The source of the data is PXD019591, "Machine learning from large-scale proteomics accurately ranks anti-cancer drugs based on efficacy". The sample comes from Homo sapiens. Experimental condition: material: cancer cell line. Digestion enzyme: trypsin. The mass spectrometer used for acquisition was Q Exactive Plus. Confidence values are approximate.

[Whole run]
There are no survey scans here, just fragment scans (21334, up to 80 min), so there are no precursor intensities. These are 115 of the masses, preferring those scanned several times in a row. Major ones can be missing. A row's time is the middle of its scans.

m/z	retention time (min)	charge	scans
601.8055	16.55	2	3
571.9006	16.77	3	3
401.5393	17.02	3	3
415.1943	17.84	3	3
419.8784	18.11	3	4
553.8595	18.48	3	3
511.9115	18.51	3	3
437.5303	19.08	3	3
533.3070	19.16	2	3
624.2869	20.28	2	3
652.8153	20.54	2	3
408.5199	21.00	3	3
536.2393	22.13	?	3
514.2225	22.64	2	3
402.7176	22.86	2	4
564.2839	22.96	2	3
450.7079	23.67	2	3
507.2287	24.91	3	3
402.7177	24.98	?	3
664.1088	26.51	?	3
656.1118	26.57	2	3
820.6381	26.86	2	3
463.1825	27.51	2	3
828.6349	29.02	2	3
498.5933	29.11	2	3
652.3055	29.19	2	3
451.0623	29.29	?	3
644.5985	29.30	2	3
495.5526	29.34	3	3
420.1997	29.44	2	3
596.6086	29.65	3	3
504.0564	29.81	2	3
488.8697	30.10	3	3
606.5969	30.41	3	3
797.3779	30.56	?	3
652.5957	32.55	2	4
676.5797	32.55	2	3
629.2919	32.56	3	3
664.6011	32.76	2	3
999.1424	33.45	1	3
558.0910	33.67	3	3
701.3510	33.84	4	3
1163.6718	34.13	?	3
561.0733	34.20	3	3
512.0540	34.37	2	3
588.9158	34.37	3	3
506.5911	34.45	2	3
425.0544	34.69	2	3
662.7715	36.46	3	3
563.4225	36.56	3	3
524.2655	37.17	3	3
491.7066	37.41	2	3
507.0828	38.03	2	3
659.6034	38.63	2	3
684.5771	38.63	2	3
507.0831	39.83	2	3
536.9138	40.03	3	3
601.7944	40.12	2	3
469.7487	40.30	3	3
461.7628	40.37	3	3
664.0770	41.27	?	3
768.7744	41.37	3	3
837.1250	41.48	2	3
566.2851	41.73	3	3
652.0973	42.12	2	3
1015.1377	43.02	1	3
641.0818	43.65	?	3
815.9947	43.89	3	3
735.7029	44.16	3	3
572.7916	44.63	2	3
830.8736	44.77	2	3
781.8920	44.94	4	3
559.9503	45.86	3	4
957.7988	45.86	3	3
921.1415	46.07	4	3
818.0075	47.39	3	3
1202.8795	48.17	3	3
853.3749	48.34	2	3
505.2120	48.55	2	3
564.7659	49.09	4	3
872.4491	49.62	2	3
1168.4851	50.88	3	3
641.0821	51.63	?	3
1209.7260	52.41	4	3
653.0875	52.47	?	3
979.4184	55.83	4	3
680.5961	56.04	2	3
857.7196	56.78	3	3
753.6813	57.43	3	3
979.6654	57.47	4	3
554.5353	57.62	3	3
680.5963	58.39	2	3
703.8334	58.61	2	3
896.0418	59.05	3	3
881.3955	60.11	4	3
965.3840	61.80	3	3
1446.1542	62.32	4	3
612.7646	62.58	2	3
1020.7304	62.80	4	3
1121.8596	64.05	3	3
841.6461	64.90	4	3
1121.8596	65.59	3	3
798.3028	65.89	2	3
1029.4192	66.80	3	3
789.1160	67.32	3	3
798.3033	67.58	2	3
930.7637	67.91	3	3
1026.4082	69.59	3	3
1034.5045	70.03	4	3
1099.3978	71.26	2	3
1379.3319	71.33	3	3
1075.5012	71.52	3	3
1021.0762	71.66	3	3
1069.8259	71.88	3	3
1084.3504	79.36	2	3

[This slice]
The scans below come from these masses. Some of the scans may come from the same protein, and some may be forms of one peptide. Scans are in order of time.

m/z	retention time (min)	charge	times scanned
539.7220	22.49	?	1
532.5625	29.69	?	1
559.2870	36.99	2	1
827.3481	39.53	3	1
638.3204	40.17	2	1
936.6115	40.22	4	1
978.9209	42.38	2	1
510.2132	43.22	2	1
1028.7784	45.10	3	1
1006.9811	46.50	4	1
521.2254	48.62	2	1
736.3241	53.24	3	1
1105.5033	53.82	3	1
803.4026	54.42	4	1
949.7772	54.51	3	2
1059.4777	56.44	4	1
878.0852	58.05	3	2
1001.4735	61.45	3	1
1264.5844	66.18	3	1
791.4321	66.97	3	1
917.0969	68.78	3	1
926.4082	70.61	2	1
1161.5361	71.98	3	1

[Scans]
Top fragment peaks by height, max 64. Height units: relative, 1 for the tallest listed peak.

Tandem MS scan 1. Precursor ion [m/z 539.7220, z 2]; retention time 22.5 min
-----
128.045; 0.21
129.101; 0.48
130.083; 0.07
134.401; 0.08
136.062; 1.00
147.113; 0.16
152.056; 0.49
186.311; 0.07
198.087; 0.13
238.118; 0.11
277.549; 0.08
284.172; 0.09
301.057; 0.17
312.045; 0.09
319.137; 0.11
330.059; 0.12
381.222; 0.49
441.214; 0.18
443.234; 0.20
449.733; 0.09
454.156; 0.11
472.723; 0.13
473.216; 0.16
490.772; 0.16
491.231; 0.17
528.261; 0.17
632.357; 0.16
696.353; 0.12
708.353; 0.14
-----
What each peak is: {"147.113": "y1", "284.172": "y2", "381.222": "y3", "528.261": "y4", "696.353": "y6", "129.101": "y1-H2O", "632.357": "y6-CH4SO", "198.087": "b2-H3PO4"}
Putative IDs: {"QS(+79.97)SPAM(+15.99)PHK": "55%", "QSS(+79.97)PAM(+15.99)PHK": "45%"}
The fragments leave the site open.
Protein: TRAF2 and NCK-interacting protein kinase (TNIK, Q9UKE5)

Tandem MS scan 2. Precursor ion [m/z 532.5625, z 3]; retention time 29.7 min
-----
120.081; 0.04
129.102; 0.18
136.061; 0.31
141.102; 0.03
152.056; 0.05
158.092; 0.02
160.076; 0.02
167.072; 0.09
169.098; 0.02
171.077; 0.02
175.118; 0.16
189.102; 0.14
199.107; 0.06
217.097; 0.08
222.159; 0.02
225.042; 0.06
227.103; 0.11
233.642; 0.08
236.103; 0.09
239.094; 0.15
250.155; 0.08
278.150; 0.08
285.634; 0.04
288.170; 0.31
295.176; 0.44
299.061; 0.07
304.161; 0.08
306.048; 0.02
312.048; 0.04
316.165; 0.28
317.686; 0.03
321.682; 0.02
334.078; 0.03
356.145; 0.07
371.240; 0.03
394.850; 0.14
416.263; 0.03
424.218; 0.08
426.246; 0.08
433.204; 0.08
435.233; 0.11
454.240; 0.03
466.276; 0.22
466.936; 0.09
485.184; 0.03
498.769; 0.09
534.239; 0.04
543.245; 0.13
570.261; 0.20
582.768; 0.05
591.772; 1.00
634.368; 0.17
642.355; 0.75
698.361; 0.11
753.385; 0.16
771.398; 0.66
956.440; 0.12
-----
What each peak is: {"175.118": "y1", "304.161": "y2", "433.204": "y3", "570.261": "y4", "285.634": "y4²⁺", "698.361": "y5", "956.440": "y7", "543.245": "y8²⁺", "591.772": "y9²⁺", "394.850": "y9³⁺", "158.092": "y1-NH3", "534.239": "y8-H2O²⁺", "582.768": "y9-H2O²⁺", "217.097": "b2-H3PO4", "316.165": "b3-H3PO4", "356.145": "internal-PEE", "485.184": "internal-PEEE", "120.081": "F immonium"}
Putative IDs: {"S(+79.97)FVPEEEKHEER": "99%"}
Protein: PHD finger protein 14 (PHF14, O94880)

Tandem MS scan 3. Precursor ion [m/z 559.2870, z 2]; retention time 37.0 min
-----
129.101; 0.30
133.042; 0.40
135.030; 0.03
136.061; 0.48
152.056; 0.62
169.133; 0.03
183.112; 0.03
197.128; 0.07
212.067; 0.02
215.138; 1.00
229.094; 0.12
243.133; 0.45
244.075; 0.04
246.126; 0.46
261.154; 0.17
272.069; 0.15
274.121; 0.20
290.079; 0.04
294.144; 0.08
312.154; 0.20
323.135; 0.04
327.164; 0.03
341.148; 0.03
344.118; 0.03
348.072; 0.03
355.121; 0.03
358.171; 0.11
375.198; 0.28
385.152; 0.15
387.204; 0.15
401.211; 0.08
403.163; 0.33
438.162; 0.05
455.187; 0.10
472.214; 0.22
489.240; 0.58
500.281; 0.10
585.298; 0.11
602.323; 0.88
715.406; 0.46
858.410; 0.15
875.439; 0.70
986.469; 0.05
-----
What each peak is: {"261.154": "y2", "375.198": "y3", "489.240": "y4", "602.323": "y5", "715.406": "y6", "875.439": "y7", "243.133": "b2", "403.163": "b3", "129.101": "y1-H2O", "358.171": "y3-NH3", "472.214": "y4-NH3", "585.298": "y5-NH3", "858.410": "y7-NH3", "986.469": "y8-H2O", "385.152": "b3-H2O", "215.138": "a2", "229.094": "internal-NN", "246.126": "internal-C(+57.02)L-CO", "272.069": "internal-EC(+57.02)-H2O", "274.121": "internal-C(+57.02)L", "290.079": "internal-EC(+57.02)", "387.204": "internal-C(+57.02)LL", "133.042": "C(cam) immonium"}
Putative IDs: {"LEC(+57.02)LLNNNK": "99%"}
Protein: DDB1- and CUL4-associated factor 7 (DCAF7, P61962)

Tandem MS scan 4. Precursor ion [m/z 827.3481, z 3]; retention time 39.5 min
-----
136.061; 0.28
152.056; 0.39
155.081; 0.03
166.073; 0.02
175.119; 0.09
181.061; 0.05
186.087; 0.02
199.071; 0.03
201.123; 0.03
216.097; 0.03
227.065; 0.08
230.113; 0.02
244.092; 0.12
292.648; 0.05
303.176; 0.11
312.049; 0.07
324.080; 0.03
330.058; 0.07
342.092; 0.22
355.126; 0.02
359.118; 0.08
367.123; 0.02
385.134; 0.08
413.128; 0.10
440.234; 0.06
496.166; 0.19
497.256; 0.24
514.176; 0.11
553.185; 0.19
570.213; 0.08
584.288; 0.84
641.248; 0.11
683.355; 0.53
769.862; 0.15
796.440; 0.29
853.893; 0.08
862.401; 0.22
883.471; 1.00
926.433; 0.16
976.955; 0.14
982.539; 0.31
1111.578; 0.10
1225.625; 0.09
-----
What each peak is: {"175.119": "y1", "303.176": "y2", "440.234": "y3", "497.256": "y4", "584.288": "y5", "292.648": "y5²⁺", "683.355": "y6", "796.440": "y7", "883.471": "y8", "982.539": "y9", "1111.578": "y10", "1225.625": "y11", "244.092": "b2", "359.118": "b3", "769.862": "y14-H3PO4²⁺", "862.401": "y16-H3PO4²⁺", "926.433": "y18-H3PO4²⁺", "976.955": "y19-H3PO4²⁺", "227.065": "b2-NH3", "342.092": "b3-NH3", "413.128": "b4-NH3", "514.176": "b5-NH3", "570.213": "b6-H2O", "641.248": "b7-H2O", "216.097": "a2", "186.087": "internal-GQ", "201.123": "internal-SL", "230.113": "internal-ATG"}
Putative IDs: {"QDDATGAGQDS(+79.97)ENEVSLVSGHQR": "99%"}
Protein: Ankyrin-1 (ANK1, P16157)

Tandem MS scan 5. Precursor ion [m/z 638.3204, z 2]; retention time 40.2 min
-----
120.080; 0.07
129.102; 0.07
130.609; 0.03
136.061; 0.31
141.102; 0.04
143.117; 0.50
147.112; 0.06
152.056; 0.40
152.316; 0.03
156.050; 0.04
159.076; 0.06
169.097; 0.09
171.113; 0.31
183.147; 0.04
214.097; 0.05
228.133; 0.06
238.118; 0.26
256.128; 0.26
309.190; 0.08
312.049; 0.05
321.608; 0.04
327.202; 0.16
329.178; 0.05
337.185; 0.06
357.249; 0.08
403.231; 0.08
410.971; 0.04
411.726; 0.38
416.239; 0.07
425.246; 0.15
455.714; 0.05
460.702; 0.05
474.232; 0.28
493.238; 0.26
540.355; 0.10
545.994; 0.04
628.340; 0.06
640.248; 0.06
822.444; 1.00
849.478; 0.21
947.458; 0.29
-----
What each peak is: {"147.112": "y1", "357.249": "y3", "947.458": "y8", "474.232": "y8²⁺", "171.113": "b2", "228.133": "b3", "329.178": "b4", "129.102": "y1-H2O", "849.478": "y8-H3PO4", "425.246": "y8-H3PO4²⁺", "143.117": "a2", "238.118": "internal-GTP-H2O", "256.128": "internal-GTP"}
Putative IDs: {"GIGTPPNTT(+79.97)PIK": "65%", "GIGTPPNT(+79.97)TPIK": "20%"}
The fragments leave the site open.
Protein: Histone-lysine N-methyltransferase NSD2 (NSD2, O96028)

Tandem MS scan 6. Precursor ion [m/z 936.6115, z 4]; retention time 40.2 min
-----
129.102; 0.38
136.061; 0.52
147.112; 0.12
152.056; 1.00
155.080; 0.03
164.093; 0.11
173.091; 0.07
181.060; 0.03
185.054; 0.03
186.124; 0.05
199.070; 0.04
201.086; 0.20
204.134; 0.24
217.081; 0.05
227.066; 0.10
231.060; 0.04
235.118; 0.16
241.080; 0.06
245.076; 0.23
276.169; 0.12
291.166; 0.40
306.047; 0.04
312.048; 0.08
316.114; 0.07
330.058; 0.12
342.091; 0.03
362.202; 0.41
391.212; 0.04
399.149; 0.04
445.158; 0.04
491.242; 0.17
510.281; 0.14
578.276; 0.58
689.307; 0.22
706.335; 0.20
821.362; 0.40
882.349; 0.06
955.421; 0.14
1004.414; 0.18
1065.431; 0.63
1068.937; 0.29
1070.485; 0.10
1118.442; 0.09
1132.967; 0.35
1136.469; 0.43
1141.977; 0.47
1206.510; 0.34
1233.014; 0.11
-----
What each peak is: {"147.112": "y1", "204.134": "y2", "291.166": "y3", "362.202": "y4", "491.242": "y5", "578.276": "y6", "706.335": "y7", "821.362": "y8", "1065.431": "y10", "1136.469": "y11", "276.169": "b2", "510.281": "b4", "1070.485": "b9", "129.102": "y1-H2O", "186.124": "y2-H2O", "173.091": "y4-NH3²⁺", "689.307": "y7-NH3", "1004.414": "b17-H3PO4²⁺", "1068.937": "b18-H3PO4²⁺", "199.070": "internal-SE-H2O", "201.086": "internal-EA", "217.081": "internal-SE", "227.066": "internal-ED-H2O", "231.060": "internal-DD", "235.118": "internal-PH", "245.076": "internal-ED", "316.114": "internal-DEA", "445.158": "internal-EDEA"}
Putative IDs: {"FKPHPSNMMS(+79.97)KLS(+79.97)SEDEEEDEAEDDQSEASGK": "30%", "FKPHPSNMMS(+79.97)KLSS(+79.97)EDEEEDEAEDDQSEASGK": "25%", "FKPHPSNMMSKLS(+79.97)S(+79.97)EDEEEDEAEDDQSEASGK": "20%"}
The fragments leave the site open.
Protein: Neuroguidin (NGDN, Q8NEJ9), if the peptide is right

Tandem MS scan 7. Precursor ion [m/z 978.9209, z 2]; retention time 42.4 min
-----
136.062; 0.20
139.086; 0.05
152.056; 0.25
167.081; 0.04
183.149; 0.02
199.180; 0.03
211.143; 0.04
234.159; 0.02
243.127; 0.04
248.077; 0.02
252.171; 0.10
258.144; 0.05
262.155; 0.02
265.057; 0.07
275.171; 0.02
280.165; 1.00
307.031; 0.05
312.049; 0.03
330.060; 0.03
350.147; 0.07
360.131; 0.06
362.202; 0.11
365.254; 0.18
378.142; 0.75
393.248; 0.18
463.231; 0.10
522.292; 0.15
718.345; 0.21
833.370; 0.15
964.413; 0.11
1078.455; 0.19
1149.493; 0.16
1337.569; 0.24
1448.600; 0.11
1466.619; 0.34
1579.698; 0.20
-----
What each peak is: {"275.171": "y2", "362.202": "y3", "718.345": "y6", "833.370": "y7", "964.413": "y8", "1078.455": "y9", "1149.493": "y10", "1337.569": "y12", "1466.619": "y13", "1579.698": "y14", "265.057": "b2", "378.142": "b3", "258.144": "y2-NH3", "1448.600": "y13-H2O", "167.081": "b2-H3PO4", "280.165": "b3-H3PO4", "360.131": "b3-H2O", "393.248": "b4-H3PO4", "522.292": "b5-H3PO4", "350.147": "a3", "183.149": "internal-PL-CO", "211.143": "internal-PL"}
Putative IDs: {"S(+79.97)PLIESTANMDNNQSQK": "99%"}
Protein: Protein phosphatase 1 regulatory subunit 12A (PPP1R12A, O14974)

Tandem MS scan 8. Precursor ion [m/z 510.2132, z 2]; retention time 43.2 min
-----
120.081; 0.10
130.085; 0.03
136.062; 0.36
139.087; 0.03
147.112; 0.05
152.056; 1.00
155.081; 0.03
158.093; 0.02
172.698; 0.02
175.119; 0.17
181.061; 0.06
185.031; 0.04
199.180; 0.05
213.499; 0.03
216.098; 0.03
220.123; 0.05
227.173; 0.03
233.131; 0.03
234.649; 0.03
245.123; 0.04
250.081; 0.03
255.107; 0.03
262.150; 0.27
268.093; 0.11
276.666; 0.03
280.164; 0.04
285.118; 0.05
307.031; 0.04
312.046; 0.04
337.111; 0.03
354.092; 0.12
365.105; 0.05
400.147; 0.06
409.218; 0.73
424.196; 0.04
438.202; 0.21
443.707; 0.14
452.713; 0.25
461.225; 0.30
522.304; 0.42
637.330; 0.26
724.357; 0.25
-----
What each peak is: {"175.119": "y1", "262.150": "y2", "409.218": "y3", "522.304": "y4", "637.330": "y5", "724.357": "y6", "158.093": "y1-NH3", "245.123": "y2-NH3", "285.118": "b3-H3PO4", "400.147": "b4-H3PO4", "461.225": "precursor-H3PO4²⁺", "216.098": "internal-QS", "120.081": "F immonium"}
Putative IDs: {"S(+79.97)QSDIFSR": "90%", "SQS(+79.97)DIFSR": "5%"}
The fragments leave the site open.
Protein: Dual specificity testis-specific protein kinase 2 (TESK2, Q96S53)

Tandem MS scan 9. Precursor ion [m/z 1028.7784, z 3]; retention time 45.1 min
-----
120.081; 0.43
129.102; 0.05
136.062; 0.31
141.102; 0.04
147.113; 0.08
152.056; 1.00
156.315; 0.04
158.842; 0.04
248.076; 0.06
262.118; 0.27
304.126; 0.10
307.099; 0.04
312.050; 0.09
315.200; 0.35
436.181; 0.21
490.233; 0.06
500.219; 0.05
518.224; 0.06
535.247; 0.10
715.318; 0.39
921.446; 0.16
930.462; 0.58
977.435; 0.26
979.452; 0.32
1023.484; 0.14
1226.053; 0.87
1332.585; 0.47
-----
What each peak is: {"147.113": "y1", "315.200": "y3", "977.435": "y10", "1332.585": "y13", "715.318": "y14²⁺", "436.181": "b4", "535.247": "b5", "129.102": "y1-H2O", "304.126": "b3-H2O", "518.224": "b5-NH3", "120.081": "F immonium"}
Putative IDs: {"SSFNVSDVARPEAAGS(+79.97)PPEEGGC(+57.02)TEGTPAK": "50%", "SSFNVS(+79.97)DVARPEAAGSPPEEGGC(+57.02)TEGTPAK": "10%"}
The fragments leave the site open.
Protein: Rho GTPase-activating protein 45 (ARHGAP45, Q92619), if the peptide is right

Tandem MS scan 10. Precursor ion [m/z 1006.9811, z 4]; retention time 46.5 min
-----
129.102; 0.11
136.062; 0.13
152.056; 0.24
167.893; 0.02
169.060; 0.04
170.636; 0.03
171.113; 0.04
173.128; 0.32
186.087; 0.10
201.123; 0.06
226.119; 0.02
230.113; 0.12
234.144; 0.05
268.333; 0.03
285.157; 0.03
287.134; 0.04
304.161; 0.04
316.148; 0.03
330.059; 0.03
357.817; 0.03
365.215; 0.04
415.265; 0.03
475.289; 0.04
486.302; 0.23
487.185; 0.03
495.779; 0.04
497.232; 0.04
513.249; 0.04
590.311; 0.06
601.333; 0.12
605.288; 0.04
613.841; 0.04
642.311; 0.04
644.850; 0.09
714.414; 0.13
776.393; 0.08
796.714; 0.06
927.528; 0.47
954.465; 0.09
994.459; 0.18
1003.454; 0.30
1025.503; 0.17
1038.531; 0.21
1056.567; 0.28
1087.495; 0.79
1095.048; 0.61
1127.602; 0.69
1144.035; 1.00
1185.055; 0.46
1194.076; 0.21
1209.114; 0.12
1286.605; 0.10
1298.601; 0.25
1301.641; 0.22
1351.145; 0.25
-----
What each peak is: {"513.249": "y4", "1025.503": "y10", "201.123": "b2", "316.148": "b3", "1003.454": "b20²⁺", "1087.495": "b22²⁺", "1144.035": "b23²⁺", "796.714": "b24³⁺", "1351.145": "b27²⁺", "129.102": "y1-H2O", "415.265": "y4-H3PO4", "486.302": "y5-H3PO4", "601.333": "y6-H3PO4", "714.414": "y7-H3PO4", "927.528": "y10-H3PO4", "1056.567": "y11-H3PO4", "1127.602": "y12-H3PO4", "613.841": "y13-H3PO4²⁺", "497.232": "b6-H2O", "1298.601": "b14-H3PO4", "776.393": "b16-H3PO4²⁺", "954.465": "b20-H3PO4²⁺", "994.459": "b20-H2O²⁺", "1095.048": "b23-H3PO4²⁺", "173.128": "a2", "171.113": "internal-AV", "186.087": "internal-QG", "230.113": "internal-TQ", "285.157": "internal-GQV", "287.134": "internal-TQG"}
Putative IDs: {"SLDGAAAVDSADRS(+79.97)PRPTSAPAITQGQVAEGGVLDAS(+79.97)AKK": "65%", "SLDGAAAVDS(+79.97)ADRSPRPTSAPAITQGQVAEGGVLDAS(+79.97)AKK": "15%", "SLDGAAAVDSADRSPRPT(+79.97)SAPAITQGQVAEGGVLDAS(+79.97)AKK": "5%"}
The fragments leave the site open.
Protein: Protein 4.1 (EPB41, P11171)

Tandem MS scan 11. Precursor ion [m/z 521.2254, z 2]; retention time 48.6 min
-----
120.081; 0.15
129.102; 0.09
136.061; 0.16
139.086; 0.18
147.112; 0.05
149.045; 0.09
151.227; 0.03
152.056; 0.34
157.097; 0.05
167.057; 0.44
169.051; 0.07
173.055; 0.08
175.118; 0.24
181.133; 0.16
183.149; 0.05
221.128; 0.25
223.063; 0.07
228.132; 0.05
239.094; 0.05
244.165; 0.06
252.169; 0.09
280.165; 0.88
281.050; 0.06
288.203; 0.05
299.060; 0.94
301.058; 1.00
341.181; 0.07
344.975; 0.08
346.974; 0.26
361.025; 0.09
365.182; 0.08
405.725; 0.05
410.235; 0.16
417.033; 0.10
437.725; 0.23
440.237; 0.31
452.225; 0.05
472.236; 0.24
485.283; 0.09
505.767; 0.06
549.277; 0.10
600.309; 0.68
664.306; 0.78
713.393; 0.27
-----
What each peak is: {"175.118": "y1", "288.203": "y2", "549.277": "y4", "664.306": "y5", "437.725": "y7²⁺", "485.283": "y4-CH4SO", "600.309": "y5-CH4SO", "713.393": "y6-CH4SO", "405.725": "y7-CH4SO²⁺", "280.165": "b3-H3PO4", "472.236": "precursor-H3PO4²⁺"}
Putative IDs: {"S(+79.97)PLDNM(+15.99)IR": "99%"}
Protein: Transcription factor ETV6 (ETV6, P41212)

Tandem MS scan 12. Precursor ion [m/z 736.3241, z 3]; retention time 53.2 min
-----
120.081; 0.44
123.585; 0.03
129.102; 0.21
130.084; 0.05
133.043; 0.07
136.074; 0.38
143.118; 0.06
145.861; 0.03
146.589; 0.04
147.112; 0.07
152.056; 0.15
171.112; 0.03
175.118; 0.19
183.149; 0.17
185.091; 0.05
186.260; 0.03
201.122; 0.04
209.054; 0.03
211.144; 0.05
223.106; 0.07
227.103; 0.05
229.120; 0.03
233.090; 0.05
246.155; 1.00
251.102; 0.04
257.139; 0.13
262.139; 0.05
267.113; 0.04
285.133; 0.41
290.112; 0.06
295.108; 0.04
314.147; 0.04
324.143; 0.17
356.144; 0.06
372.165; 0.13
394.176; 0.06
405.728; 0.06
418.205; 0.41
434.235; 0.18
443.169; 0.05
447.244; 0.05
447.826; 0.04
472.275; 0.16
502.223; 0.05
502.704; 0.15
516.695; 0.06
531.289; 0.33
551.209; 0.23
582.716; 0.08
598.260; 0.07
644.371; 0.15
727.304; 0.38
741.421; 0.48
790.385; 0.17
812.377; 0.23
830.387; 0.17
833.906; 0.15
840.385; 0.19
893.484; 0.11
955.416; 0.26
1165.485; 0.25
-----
What each peak is: {"175.118": "y1", "246.155": "y2", "418.205": "y4", "531.289": "y5", "644.371": "y6", "741.421": "y7", "285.133": "b2", "372.165": "b3", "598.260": "b5", "727.304": "b6", "840.385": "b7", "955.416": "b8", "405.728": "y8-H3PO4²⁺", "257.139": "a2", "143.118": "internal-LG-CO", "171.112": "internal-LG", "183.149": "internal-PL-CO", "185.091": "internal-SP", "201.122": "internal-LD-CO", "211.144": "internal-PL", "227.103": "internal-PE", "229.120": "internal-LD", "356.144": "internal-PEE", "120.081": "F immonium"}
Putative IDs: {"HFSPEELDENTS(+79.97)PLLGDAR": "95%"}
Protein: Transforming acidic coiled-coil-containing protein 1 (TACC1, O75410)

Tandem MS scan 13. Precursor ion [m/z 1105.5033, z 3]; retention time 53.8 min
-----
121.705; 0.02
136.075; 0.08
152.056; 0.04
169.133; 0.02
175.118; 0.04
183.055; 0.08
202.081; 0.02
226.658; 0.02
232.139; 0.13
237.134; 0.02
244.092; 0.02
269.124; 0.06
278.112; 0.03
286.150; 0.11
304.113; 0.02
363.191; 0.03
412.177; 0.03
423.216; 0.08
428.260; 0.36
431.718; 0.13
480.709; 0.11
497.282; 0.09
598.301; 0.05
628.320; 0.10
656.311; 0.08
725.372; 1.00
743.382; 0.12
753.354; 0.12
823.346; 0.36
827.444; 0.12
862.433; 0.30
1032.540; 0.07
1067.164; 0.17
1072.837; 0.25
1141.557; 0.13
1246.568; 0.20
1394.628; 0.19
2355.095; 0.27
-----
What each peak is: {"175.118": "y1", "232.139": "y2", "428.260": "y4", "823.346": "y7", "412.177": "y7²⁺", "480.709": "y8²⁺", "286.150": "b2", "827.444": "b7", "1141.557": "b10", "753.354": "b13²⁺", "2355.095": "b21", "1246.568": "b22²⁺", "497.282": "y5-H3PO4", "628.320": "y6-H3PO4", "725.372": "y7-H3PO4", "363.191": "y7-H3PO4²⁺", "862.433": "y8-H3PO4", "431.718": "y8-H3PO4²⁺", "1032.540": "y10-H3PO4", "598.301": "y11-H3PO4²⁺", "269.124": "b2-NH3", "1072.837": "precursor-H3PO4³⁺", "202.081": "internal-SN", "237.134": "internal-VH", "244.092": "internal-NE", "278.112": "internal-NY", "304.113": "internal-TSD", "136.075": "Y immonium"}
Putative IDs: {"ERPISMINEASNYNVTSDYAVHPMS(+79.97)PVGR": "90%"}
Protein: Pleckstrin homology domain-containing family A member 5 (PLEKHA5, Q9HAU0)

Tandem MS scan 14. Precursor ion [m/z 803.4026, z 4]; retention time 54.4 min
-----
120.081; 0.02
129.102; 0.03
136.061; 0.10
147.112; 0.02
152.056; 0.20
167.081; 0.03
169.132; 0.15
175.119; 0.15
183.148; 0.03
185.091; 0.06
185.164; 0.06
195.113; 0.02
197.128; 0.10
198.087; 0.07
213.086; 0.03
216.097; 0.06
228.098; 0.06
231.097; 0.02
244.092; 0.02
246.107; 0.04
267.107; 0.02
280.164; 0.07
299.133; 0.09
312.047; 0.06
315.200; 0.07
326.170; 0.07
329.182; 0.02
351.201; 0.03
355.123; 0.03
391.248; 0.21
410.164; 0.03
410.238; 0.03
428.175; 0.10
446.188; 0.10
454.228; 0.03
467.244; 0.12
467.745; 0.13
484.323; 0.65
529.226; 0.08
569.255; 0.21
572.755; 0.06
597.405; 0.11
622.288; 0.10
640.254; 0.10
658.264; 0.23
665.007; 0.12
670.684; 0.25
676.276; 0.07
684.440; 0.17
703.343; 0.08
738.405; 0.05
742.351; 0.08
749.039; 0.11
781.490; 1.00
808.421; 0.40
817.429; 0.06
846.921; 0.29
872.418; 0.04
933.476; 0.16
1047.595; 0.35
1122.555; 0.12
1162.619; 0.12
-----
What each peak is: {"175.119": "y1", "742.351": "y7", "572.755": "y11²⁺", "622.288": "y12²⁺", "846.921": "y17²⁺", "1122.555": "y23-H3PO4²⁺", "410.238": "b4-H2O", "738.405": "b7-H2O", "185.164": "a2"}
Putative IDs: {"LVNTLNTIPSLGQS(+79.97)PGPVVVSNNSSAHGSQR": "45%", "LVNTLNTIPS(+79.97)LGQSPGPVVVSNNSSAHGSQR": "10%"}
The fragments leave the site open.
Protein: Pogo transposable element with ZNF domain (POGZ, Q7Z3K3), if the peptide is right

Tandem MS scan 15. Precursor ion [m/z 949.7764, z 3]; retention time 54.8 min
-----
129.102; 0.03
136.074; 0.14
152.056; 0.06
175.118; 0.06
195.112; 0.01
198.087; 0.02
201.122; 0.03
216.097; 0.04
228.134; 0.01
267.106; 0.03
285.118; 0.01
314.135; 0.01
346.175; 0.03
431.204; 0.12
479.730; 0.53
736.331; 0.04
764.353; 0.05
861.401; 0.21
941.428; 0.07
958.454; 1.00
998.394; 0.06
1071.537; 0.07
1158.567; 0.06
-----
What each peak is: {"175.118": "y1", "764.353": "y6", "861.401": "y7", "431.204": "y7²⁺", "958.454": "y8", "479.730": "y8²⁺", "1071.537": "y9", "1158.567": "y10", "201.122": "b2", "941.428": "y8-NH3", "346.175": "b3-H2O", "195.112": "internal-PP", "198.087": "internal-NT-H2O", "216.097": "internal-NT", "228.134": "internal-IN", "314.135": "internal-PTD", "136.074": "Y immonium"}
Putative IDs: {"LSYPPHSVS(+79.97)PTDINTSLPPMSSFHR": "55%", "LSYPPHS(+79.97)VSPTDINTSLPPMSSFHR": "15%", "LSYPPHSVSPT(+79.97)DINTSLPPMSSFHR": "10%", "LSYPPHSVSPTDINT(+79.97)SLPPMSSFHR": "5%"}
The fragments leave the site open.
Protein: Transcription factor 12 (TCF12, Q99081)

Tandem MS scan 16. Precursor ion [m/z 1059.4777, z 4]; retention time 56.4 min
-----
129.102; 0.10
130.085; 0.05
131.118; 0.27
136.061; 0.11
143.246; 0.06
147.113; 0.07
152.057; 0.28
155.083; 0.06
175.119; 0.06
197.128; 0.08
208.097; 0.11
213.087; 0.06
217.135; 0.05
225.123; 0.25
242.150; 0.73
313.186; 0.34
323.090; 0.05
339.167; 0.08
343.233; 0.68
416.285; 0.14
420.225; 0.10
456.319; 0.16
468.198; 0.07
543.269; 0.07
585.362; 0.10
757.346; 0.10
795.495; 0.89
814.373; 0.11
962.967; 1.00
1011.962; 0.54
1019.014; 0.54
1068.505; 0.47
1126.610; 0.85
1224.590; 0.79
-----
What each peak is: {"147.113": "y1", "343.233": "y3", "456.319": "y4", "585.362": "y5", "795.495": "y7", "1011.962": "y17²⁺", "1068.505": "y18²⁺", "242.150": "b2", "313.186": "b3", "757.346": "b13²⁺", "814.373": "b14²⁺", "129.102": "y1-H2O", "130.085": "y1-NH3", "962.967": "y17-H3PO4²⁺", "225.123": "b2-NH3", "197.128": "internal-PV"}
Putative IDs: {"LQAYLEEHAEEEANEEDVLGDETEEEET(+79.97)KPIELPVK": "50%", "LQAYLEEHAEEEANEEDVLGDET(+79.97)EEEETKPIELPVK": "40%"}
The fragments leave the site open.
Protein: SAP domain-containing ribonucleoprotein (SARNP, P82979)

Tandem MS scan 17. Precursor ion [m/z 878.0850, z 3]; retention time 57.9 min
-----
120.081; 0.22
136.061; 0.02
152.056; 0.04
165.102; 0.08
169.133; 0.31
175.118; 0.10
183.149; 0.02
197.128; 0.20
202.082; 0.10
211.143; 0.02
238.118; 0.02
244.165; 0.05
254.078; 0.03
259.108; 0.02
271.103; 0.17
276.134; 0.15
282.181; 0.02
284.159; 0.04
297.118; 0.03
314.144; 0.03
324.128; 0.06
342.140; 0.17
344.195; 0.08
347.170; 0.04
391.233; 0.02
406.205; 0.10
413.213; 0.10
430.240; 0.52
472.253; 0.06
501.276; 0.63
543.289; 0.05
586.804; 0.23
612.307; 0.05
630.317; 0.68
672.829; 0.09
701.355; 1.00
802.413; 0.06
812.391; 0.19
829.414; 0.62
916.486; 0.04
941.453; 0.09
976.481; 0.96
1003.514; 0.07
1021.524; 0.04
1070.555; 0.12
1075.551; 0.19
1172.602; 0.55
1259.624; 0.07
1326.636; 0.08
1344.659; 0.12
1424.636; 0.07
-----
What each peak is: {"175.118": "y1", "430.240": "y4", "501.276": "y5", "630.317": "y6", "701.355": "y7", "829.414": "y8", "976.481": "y9", "1075.551": "y10", "1172.602": "y11", "586.804": "y11²⁺", "1259.624": "y12", "202.082": "b2", "413.213": "y4-NH3", "612.307": "y6-H2O", "812.391": "y8-NH3", "406.205": "y8-H2O²⁺", "271.103": "b3-H3PO4", "342.140": "b4-H3PO4", "802.413": "b8-H3PO4", "169.133": "internal-PV-CO", "183.149": "internal-PL-CO", "197.128": "internal-PV", "211.143": "internal-PL", "276.134": "internal-FQ", "282.181": "internal-APL", "284.159": "internal-SPV", "344.195": "internal-PVF", "347.170": "internal-FQA", "472.253": "internal-PVFQ", "543.289": "internal-PVFQA", "120.081": "F immonium"}
Putative IDs: {"SNS(+79.97)APLIHGLSDTSPVFQAEAPSAR": "80%", "SNSAPLIHGLS(+79.97)DTSPVFQAEAPSAR": "10%"}
The fragments leave the site open.
Protein: PPP2R1A-PPP2R2A-interacting phosphatase regulator 1 (PABIR1, Q96E09)

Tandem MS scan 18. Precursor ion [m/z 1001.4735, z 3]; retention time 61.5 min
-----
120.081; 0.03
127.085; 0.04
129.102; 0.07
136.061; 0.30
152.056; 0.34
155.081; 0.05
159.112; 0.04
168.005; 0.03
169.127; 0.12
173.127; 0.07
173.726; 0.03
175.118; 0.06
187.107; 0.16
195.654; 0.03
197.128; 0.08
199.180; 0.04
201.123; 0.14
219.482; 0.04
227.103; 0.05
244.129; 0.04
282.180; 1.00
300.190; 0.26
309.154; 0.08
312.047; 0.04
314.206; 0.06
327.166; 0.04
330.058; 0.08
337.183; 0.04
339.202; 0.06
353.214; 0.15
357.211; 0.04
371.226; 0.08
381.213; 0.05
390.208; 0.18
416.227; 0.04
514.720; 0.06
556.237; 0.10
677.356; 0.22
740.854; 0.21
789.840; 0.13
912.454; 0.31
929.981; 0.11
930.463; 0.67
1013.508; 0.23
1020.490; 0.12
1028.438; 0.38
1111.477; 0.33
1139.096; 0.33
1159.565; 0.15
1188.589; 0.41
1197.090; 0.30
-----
What each peak is: {"175.118": "y1", "390.208": "y3", "677.356": "y6", "1028.438": "y9", "514.720": "y9²⁺", "187.107": "b2", "300.190": "b3", "1111.477": "y10-H3PO4", "556.237": "y10-H3PO4²⁺", "282.180": "b3-H2O", "930.463": "b9-H2O", "159.112": "a2", "127.085": "internal-GP-CO", "155.081": "internal-GP", "173.127": "internal-SL-CO", "197.128": "internal-PV", "201.123": "internal-SL", "227.103": "internal-PE", "314.206": "internal-SLL", "371.226": "internal-SLLG"}
Putative IDs: {"VSLLGPVTT(+79.97)PEHQLLKT(+79.97)PSS(+79.97)SSLSQR": "40%", "VSLLGPVT(+79.97)TPEHQLLKT(+79.97)PSS(+79.97)SSLSQR": "15%", "VSLLGPVTT(+79.97)PEHQLLKT(+79.97)PS(+79.97)SSSLSQR": "15%", "VSLLGPVT(+79.97)TPEHQLLKT(+79.97)PS(+79.97)SSSLSQR": "5%"}
The fragments leave the site open.
Protein: Rac GTPase-activating protein 1 (RACGAP1, Q9H0H5), if the peptide is right

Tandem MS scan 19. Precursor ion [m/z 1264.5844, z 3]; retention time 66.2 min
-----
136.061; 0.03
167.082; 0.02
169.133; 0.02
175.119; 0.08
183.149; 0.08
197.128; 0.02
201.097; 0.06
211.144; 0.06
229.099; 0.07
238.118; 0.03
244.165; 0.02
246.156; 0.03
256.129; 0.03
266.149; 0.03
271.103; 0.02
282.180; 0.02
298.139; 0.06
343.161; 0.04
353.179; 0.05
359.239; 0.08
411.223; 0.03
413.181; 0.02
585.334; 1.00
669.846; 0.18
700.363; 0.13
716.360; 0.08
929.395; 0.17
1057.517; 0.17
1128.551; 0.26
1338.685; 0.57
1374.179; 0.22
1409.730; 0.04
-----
What each peak is: {"175.119": "y1", "246.156": "y2", "359.239": "y3", "585.334": "y5", "700.363": "y6", "1057.517": "y9", "1128.551": "y10", "1338.685": "y12", "669.846": "y12²⁺", "1409.730": "y13", "298.139": "b3", "929.395": "b10", "169.133": "internal-PV-CO", "183.149": "internal-PL-CO", "197.128": "internal-PV", "211.144": "internal-PL", "229.099": "internal-PM", "238.118": "internal-PSA-H2O", "256.129": "internal-PSA", "266.149": "internal-APP", "282.180": "internal-APL", "343.161": "internal-PSAS", "353.179": "internal-SAPP", "411.223": "internal-PLAE", "413.181": "internal-PMPS"}
Putative IDs: {"AEPMPSASSAPPASSLYSS(+79.97)PVNSSAPLAEDIDPELAR": "40%", "AEPMPSASSAPPASSLYS(+79.97)SPVNSSAPLAEDIDPELAR": "10%", "AEPMPSASSAPPASS(+79.97)LYSSPVNSSAPLAEDIDPELAR": "10%", "AEPMPSASSAPPAS(+79.97)SLYSSPVNSSAPLAEDIDPELAR": "10%"}
The fragments leave the site open.
Protein: Hepatocyte growth factor-regulated tyrosine kinase substrate (HGS, O14964), if the peptide is right

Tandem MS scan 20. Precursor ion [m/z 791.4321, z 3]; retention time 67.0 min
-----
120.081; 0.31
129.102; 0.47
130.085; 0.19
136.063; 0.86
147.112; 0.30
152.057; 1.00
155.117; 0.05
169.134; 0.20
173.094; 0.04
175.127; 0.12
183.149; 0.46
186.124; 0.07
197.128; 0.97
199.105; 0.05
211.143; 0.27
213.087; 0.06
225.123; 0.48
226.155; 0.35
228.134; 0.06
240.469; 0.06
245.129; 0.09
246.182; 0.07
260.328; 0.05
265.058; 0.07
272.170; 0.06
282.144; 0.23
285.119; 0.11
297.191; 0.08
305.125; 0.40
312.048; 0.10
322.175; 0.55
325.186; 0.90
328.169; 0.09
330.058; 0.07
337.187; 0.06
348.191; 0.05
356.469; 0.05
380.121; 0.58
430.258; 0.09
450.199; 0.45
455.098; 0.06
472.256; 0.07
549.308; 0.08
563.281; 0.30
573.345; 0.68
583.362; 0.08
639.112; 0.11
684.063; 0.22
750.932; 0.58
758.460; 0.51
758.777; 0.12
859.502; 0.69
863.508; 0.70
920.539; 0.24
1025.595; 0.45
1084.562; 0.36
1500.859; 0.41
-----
What each peak is: {"147.112": "y1", "246.182": "y2", "573.345": "y5", "758.460": "y7", "859.502": "y8", "430.258": "y8²⁺", "1500.859": "y14", "750.932": "y14²⁺", "863.508": "y16²⁺", "920.539": "y17²⁺", "1025.595": "y19²⁺", "684.063": "y19³⁺", "129.102": "y1-H2O", "130.085": "y1-NH3", "225.123": "b2-H3PO4", "322.175": "b3-H3PO4", "549.308": "b5-H3PO4", "758.777": "precursor-H3PO4³⁺", "325.186": "internal-PLN", "328.169": "internal-PVM", "472.256": "internal-PFLN", "583.362": "internal-PKPFL", "120.081": "F immonium"}
Putative IDs: {"(+42.01)-S(+79.97)LPLNPKPFLNGLTGKPVMVK": "99%"}
Protein: Small nuclear ribonucleoprotein F (SNRPF, P62306)

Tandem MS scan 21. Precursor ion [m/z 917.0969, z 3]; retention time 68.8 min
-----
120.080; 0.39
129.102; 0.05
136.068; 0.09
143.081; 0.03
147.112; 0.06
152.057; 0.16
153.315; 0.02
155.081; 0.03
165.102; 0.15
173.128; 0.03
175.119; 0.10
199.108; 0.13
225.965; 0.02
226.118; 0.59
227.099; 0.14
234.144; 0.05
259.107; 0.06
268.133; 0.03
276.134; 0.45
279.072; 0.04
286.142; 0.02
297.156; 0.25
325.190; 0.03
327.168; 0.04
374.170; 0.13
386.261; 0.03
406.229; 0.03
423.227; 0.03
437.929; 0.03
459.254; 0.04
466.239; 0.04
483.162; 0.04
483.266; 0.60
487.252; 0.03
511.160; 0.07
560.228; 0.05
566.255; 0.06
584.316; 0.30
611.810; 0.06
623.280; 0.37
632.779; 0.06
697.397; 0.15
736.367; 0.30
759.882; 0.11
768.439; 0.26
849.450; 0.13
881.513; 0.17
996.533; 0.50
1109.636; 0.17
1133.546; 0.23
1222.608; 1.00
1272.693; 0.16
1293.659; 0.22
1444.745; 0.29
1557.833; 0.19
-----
What each peak is: {"147.112": "y1", "234.144": "y2", "406.229": "y4", "566.255": "y5", "623.280": "y6", "736.367": "y7", "849.450": "y8", "996.533": "y9", "1222.608": "y11", "611.810": "y11²⁺", "1293.659": "y12", "759.882": "y14²⁺", "199.108": "b2", "286.142": "b3", "129.102": "y1-H2O", "268.133": "b3-H2O", "1133.546": "b11-H3PO4", "226.118": "internal-PQ", "297.156": "internal-PQA", "325.190": "internal-LNP", "374.170": "internal-PEF", "487.252": "internal-PEFI", "120.080": "F immonium"}
Putative IDs: {"TPSYS(+79.97)ISSTLNPQAPEFILGC(+57.02)TASK": "35%", "TPSYSIS(+79.97)STLNPQAPEFILGC(+57.02)TASK": "15%", "TPS(+79.97)YSISSTLNPQAPEFILGC(+57.02)TASK": "15%", "TPSYSISS(+79.97)TLNPQAPEFILGC(+57.02)TASK": "10%"}
The fragments leave the site open.
Protein: Ubiquitin carboxyl-terminal hydrolase 10 (USP10, Q14694), if the peptide is right

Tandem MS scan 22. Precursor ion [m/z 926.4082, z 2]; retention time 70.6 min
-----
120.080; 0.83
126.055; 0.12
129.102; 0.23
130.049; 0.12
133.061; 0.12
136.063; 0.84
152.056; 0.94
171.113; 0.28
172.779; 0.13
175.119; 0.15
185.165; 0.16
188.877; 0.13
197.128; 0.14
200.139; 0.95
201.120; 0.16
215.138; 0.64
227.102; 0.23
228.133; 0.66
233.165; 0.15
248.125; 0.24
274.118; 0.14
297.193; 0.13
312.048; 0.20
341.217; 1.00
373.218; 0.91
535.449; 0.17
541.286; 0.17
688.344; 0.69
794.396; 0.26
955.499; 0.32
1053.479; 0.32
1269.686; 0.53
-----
What each peak is: {"175.119": "y1", "373.218": "y3", "1053.479": "y9", "228.133": "b2", "341.217": "b3", "688.344": "y6-H3PO4", "955.499": "y9-H3PO4", "200.139": "a2", "171.113": "internal-AV", "120.080": "F immonium"}
Putative IDs: {"NLLFS(+79.97)GSPAVTMT(+79.97)PTR": "40%", "NLLFSGS(+79.97)PAVTMT(+79.97)PTR": "35%", "NLLFS(+79.97)GSPAVT(+79.97)MTPTR": "5%", "NLLFSGS(+79.97)PAVT(+79.97)MTPTR": "5%"}
The fragments leave the site open.
Protein: Rho GTPase-activating protein 19 (ARHGAP19, Q14CB8)

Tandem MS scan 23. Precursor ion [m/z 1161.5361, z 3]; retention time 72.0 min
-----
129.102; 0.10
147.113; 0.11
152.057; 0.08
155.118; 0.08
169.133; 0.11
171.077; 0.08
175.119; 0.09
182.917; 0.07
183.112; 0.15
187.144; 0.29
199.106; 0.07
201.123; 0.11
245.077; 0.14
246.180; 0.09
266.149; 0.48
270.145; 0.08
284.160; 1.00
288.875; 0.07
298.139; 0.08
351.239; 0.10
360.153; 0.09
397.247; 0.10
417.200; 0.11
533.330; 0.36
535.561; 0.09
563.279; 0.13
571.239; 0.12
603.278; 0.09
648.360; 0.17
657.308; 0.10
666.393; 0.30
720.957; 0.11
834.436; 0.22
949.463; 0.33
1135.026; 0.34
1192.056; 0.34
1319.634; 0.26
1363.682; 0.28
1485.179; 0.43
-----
What each peak is: {"147.113": "y1", "246.180": "y2", "533.330": "y5", "648.360": "y6", "834.436": "y7", "949.463": "y8", "201.123": "b2", "129.102": "y1-H2O", "1135.026": "y20-H3PO4²⁺", "183.112": "b2-H2O", "284.160": "b3-H2O", "397.247": "b4-H2O", "245.077": "internal-DE", "417.200": "internal-STID"}
Putative IDs: {"LSTIDESGSILSDISFDKTDES(+79.97)LDWDSSLVK": "35%", "LSTIDESGSILSDIS(+79.97)FDKTDESLDWDSSLVK": "20%", "LSTIDESGSILS(+79.97)DISFDKTDESLDWDSSLVK": "15%", "LSTIDESGSILSDISFDKT(+79.97)DESLDWDSSLVK": "15%"}
The fragments leave the site open.
Protein: Rac GTPase-activating protein 1 (RACGAP1, Q9H0H5)

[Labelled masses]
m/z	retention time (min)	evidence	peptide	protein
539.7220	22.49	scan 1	QS(+79.97)SPAM(+15.99)PHK (site uncertain)	TNIK
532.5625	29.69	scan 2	S(+79.97)FVPEEEKHEER	PHF14
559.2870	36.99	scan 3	LEC(+57.02)LLNNNK	DCAF7
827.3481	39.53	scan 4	QDDATGAGQDS(+79.97)ENEVSLVSGHQR	ANK1
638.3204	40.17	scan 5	GIGTPPNTT(+79.97)PIK (site uncertain)	NSD2
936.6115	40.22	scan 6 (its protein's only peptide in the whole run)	FKPHPSNMMS(+79.97)KLS(+79.97)SEDEEEDEAEDDQSEASGK (only a guess)	NGDN, if the peptide is right (rests on one peptide)
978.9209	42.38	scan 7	S(+79.97)PLIESTANMDNNQSQK	PPP1R12A
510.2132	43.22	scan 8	S(+79.97)QSDIFSR (site uncertain)	TESK2
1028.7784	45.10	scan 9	SSFNVSDVARPEAAGS(+79.97)PPEEGGC(+57.02)TEGTPAK (uncertain)	ARHGAP45, if the peptide is right
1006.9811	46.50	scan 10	SLDGAAAVDSADRS(+79.97)PRPTSAPAITQGQVAEGGVLDAS(+79.97)AKK (site uncertain)	EPB41
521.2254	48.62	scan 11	S(+79.97)PLDNM(+15.99)IR	ETV6
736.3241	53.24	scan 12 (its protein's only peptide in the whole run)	HFSPEELDENTS(+79.97)PLLGDAR	TACC1 (rests on one peptide)
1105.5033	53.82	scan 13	ERPISMINEASNYNVTSDYAVHPMS(+79.97)PVGR	PLEKHA5
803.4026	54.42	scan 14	LVNTLNTIPSLGQS(+79.97)PGPVVVSNNSSAHGSQR (only a guess)	POGZ, if the peptide is right
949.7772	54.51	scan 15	LSYPPHSVS(+79.97)PTDINTSLPPMSSFHR (site uncertain)	TCF12
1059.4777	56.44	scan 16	LQAYLEEHAEEEANEEDVLGDETEEEET(+79.97)KPIELPVK (site uncertain)	SARNP
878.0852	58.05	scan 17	SNS(+79.97)APLIHGLSDTSPVFQAEAPSAR (site uncertain)	PABIR1
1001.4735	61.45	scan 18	VSLLGPVTT(+79.97)PEHQLLKT(+79.97)PSS(+79.97)SSLSQR (only a guess)	RACGAP1, if the peptide is right
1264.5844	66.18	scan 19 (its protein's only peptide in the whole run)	AEPMPSASSAPPASSLYSS(+79.97)PVNSSAPLAEDIDPELAR (only a guess)	HGS, if the peptide is right (rests on one peptide)
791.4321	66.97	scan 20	(+42.01)-S(+79.97)LPLNPKPFLNGLTGKPVMVK	SNRPF
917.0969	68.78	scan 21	TPSYS(+79.97)ISSTLNPQAPEFILGC(+57.02)TASK (only a guess)	USP10, if the peptide is right
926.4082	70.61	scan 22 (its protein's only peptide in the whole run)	NLLFS(+79.97)GSPAVTMT(+79.97)PTR (site uncertain)	ARHGAP19 (rests on one peptide)
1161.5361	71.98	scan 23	LSTIDESGSILSDISFDKTDES(+79.97)LDWDSSLVK (site uncertain)	RACGAP1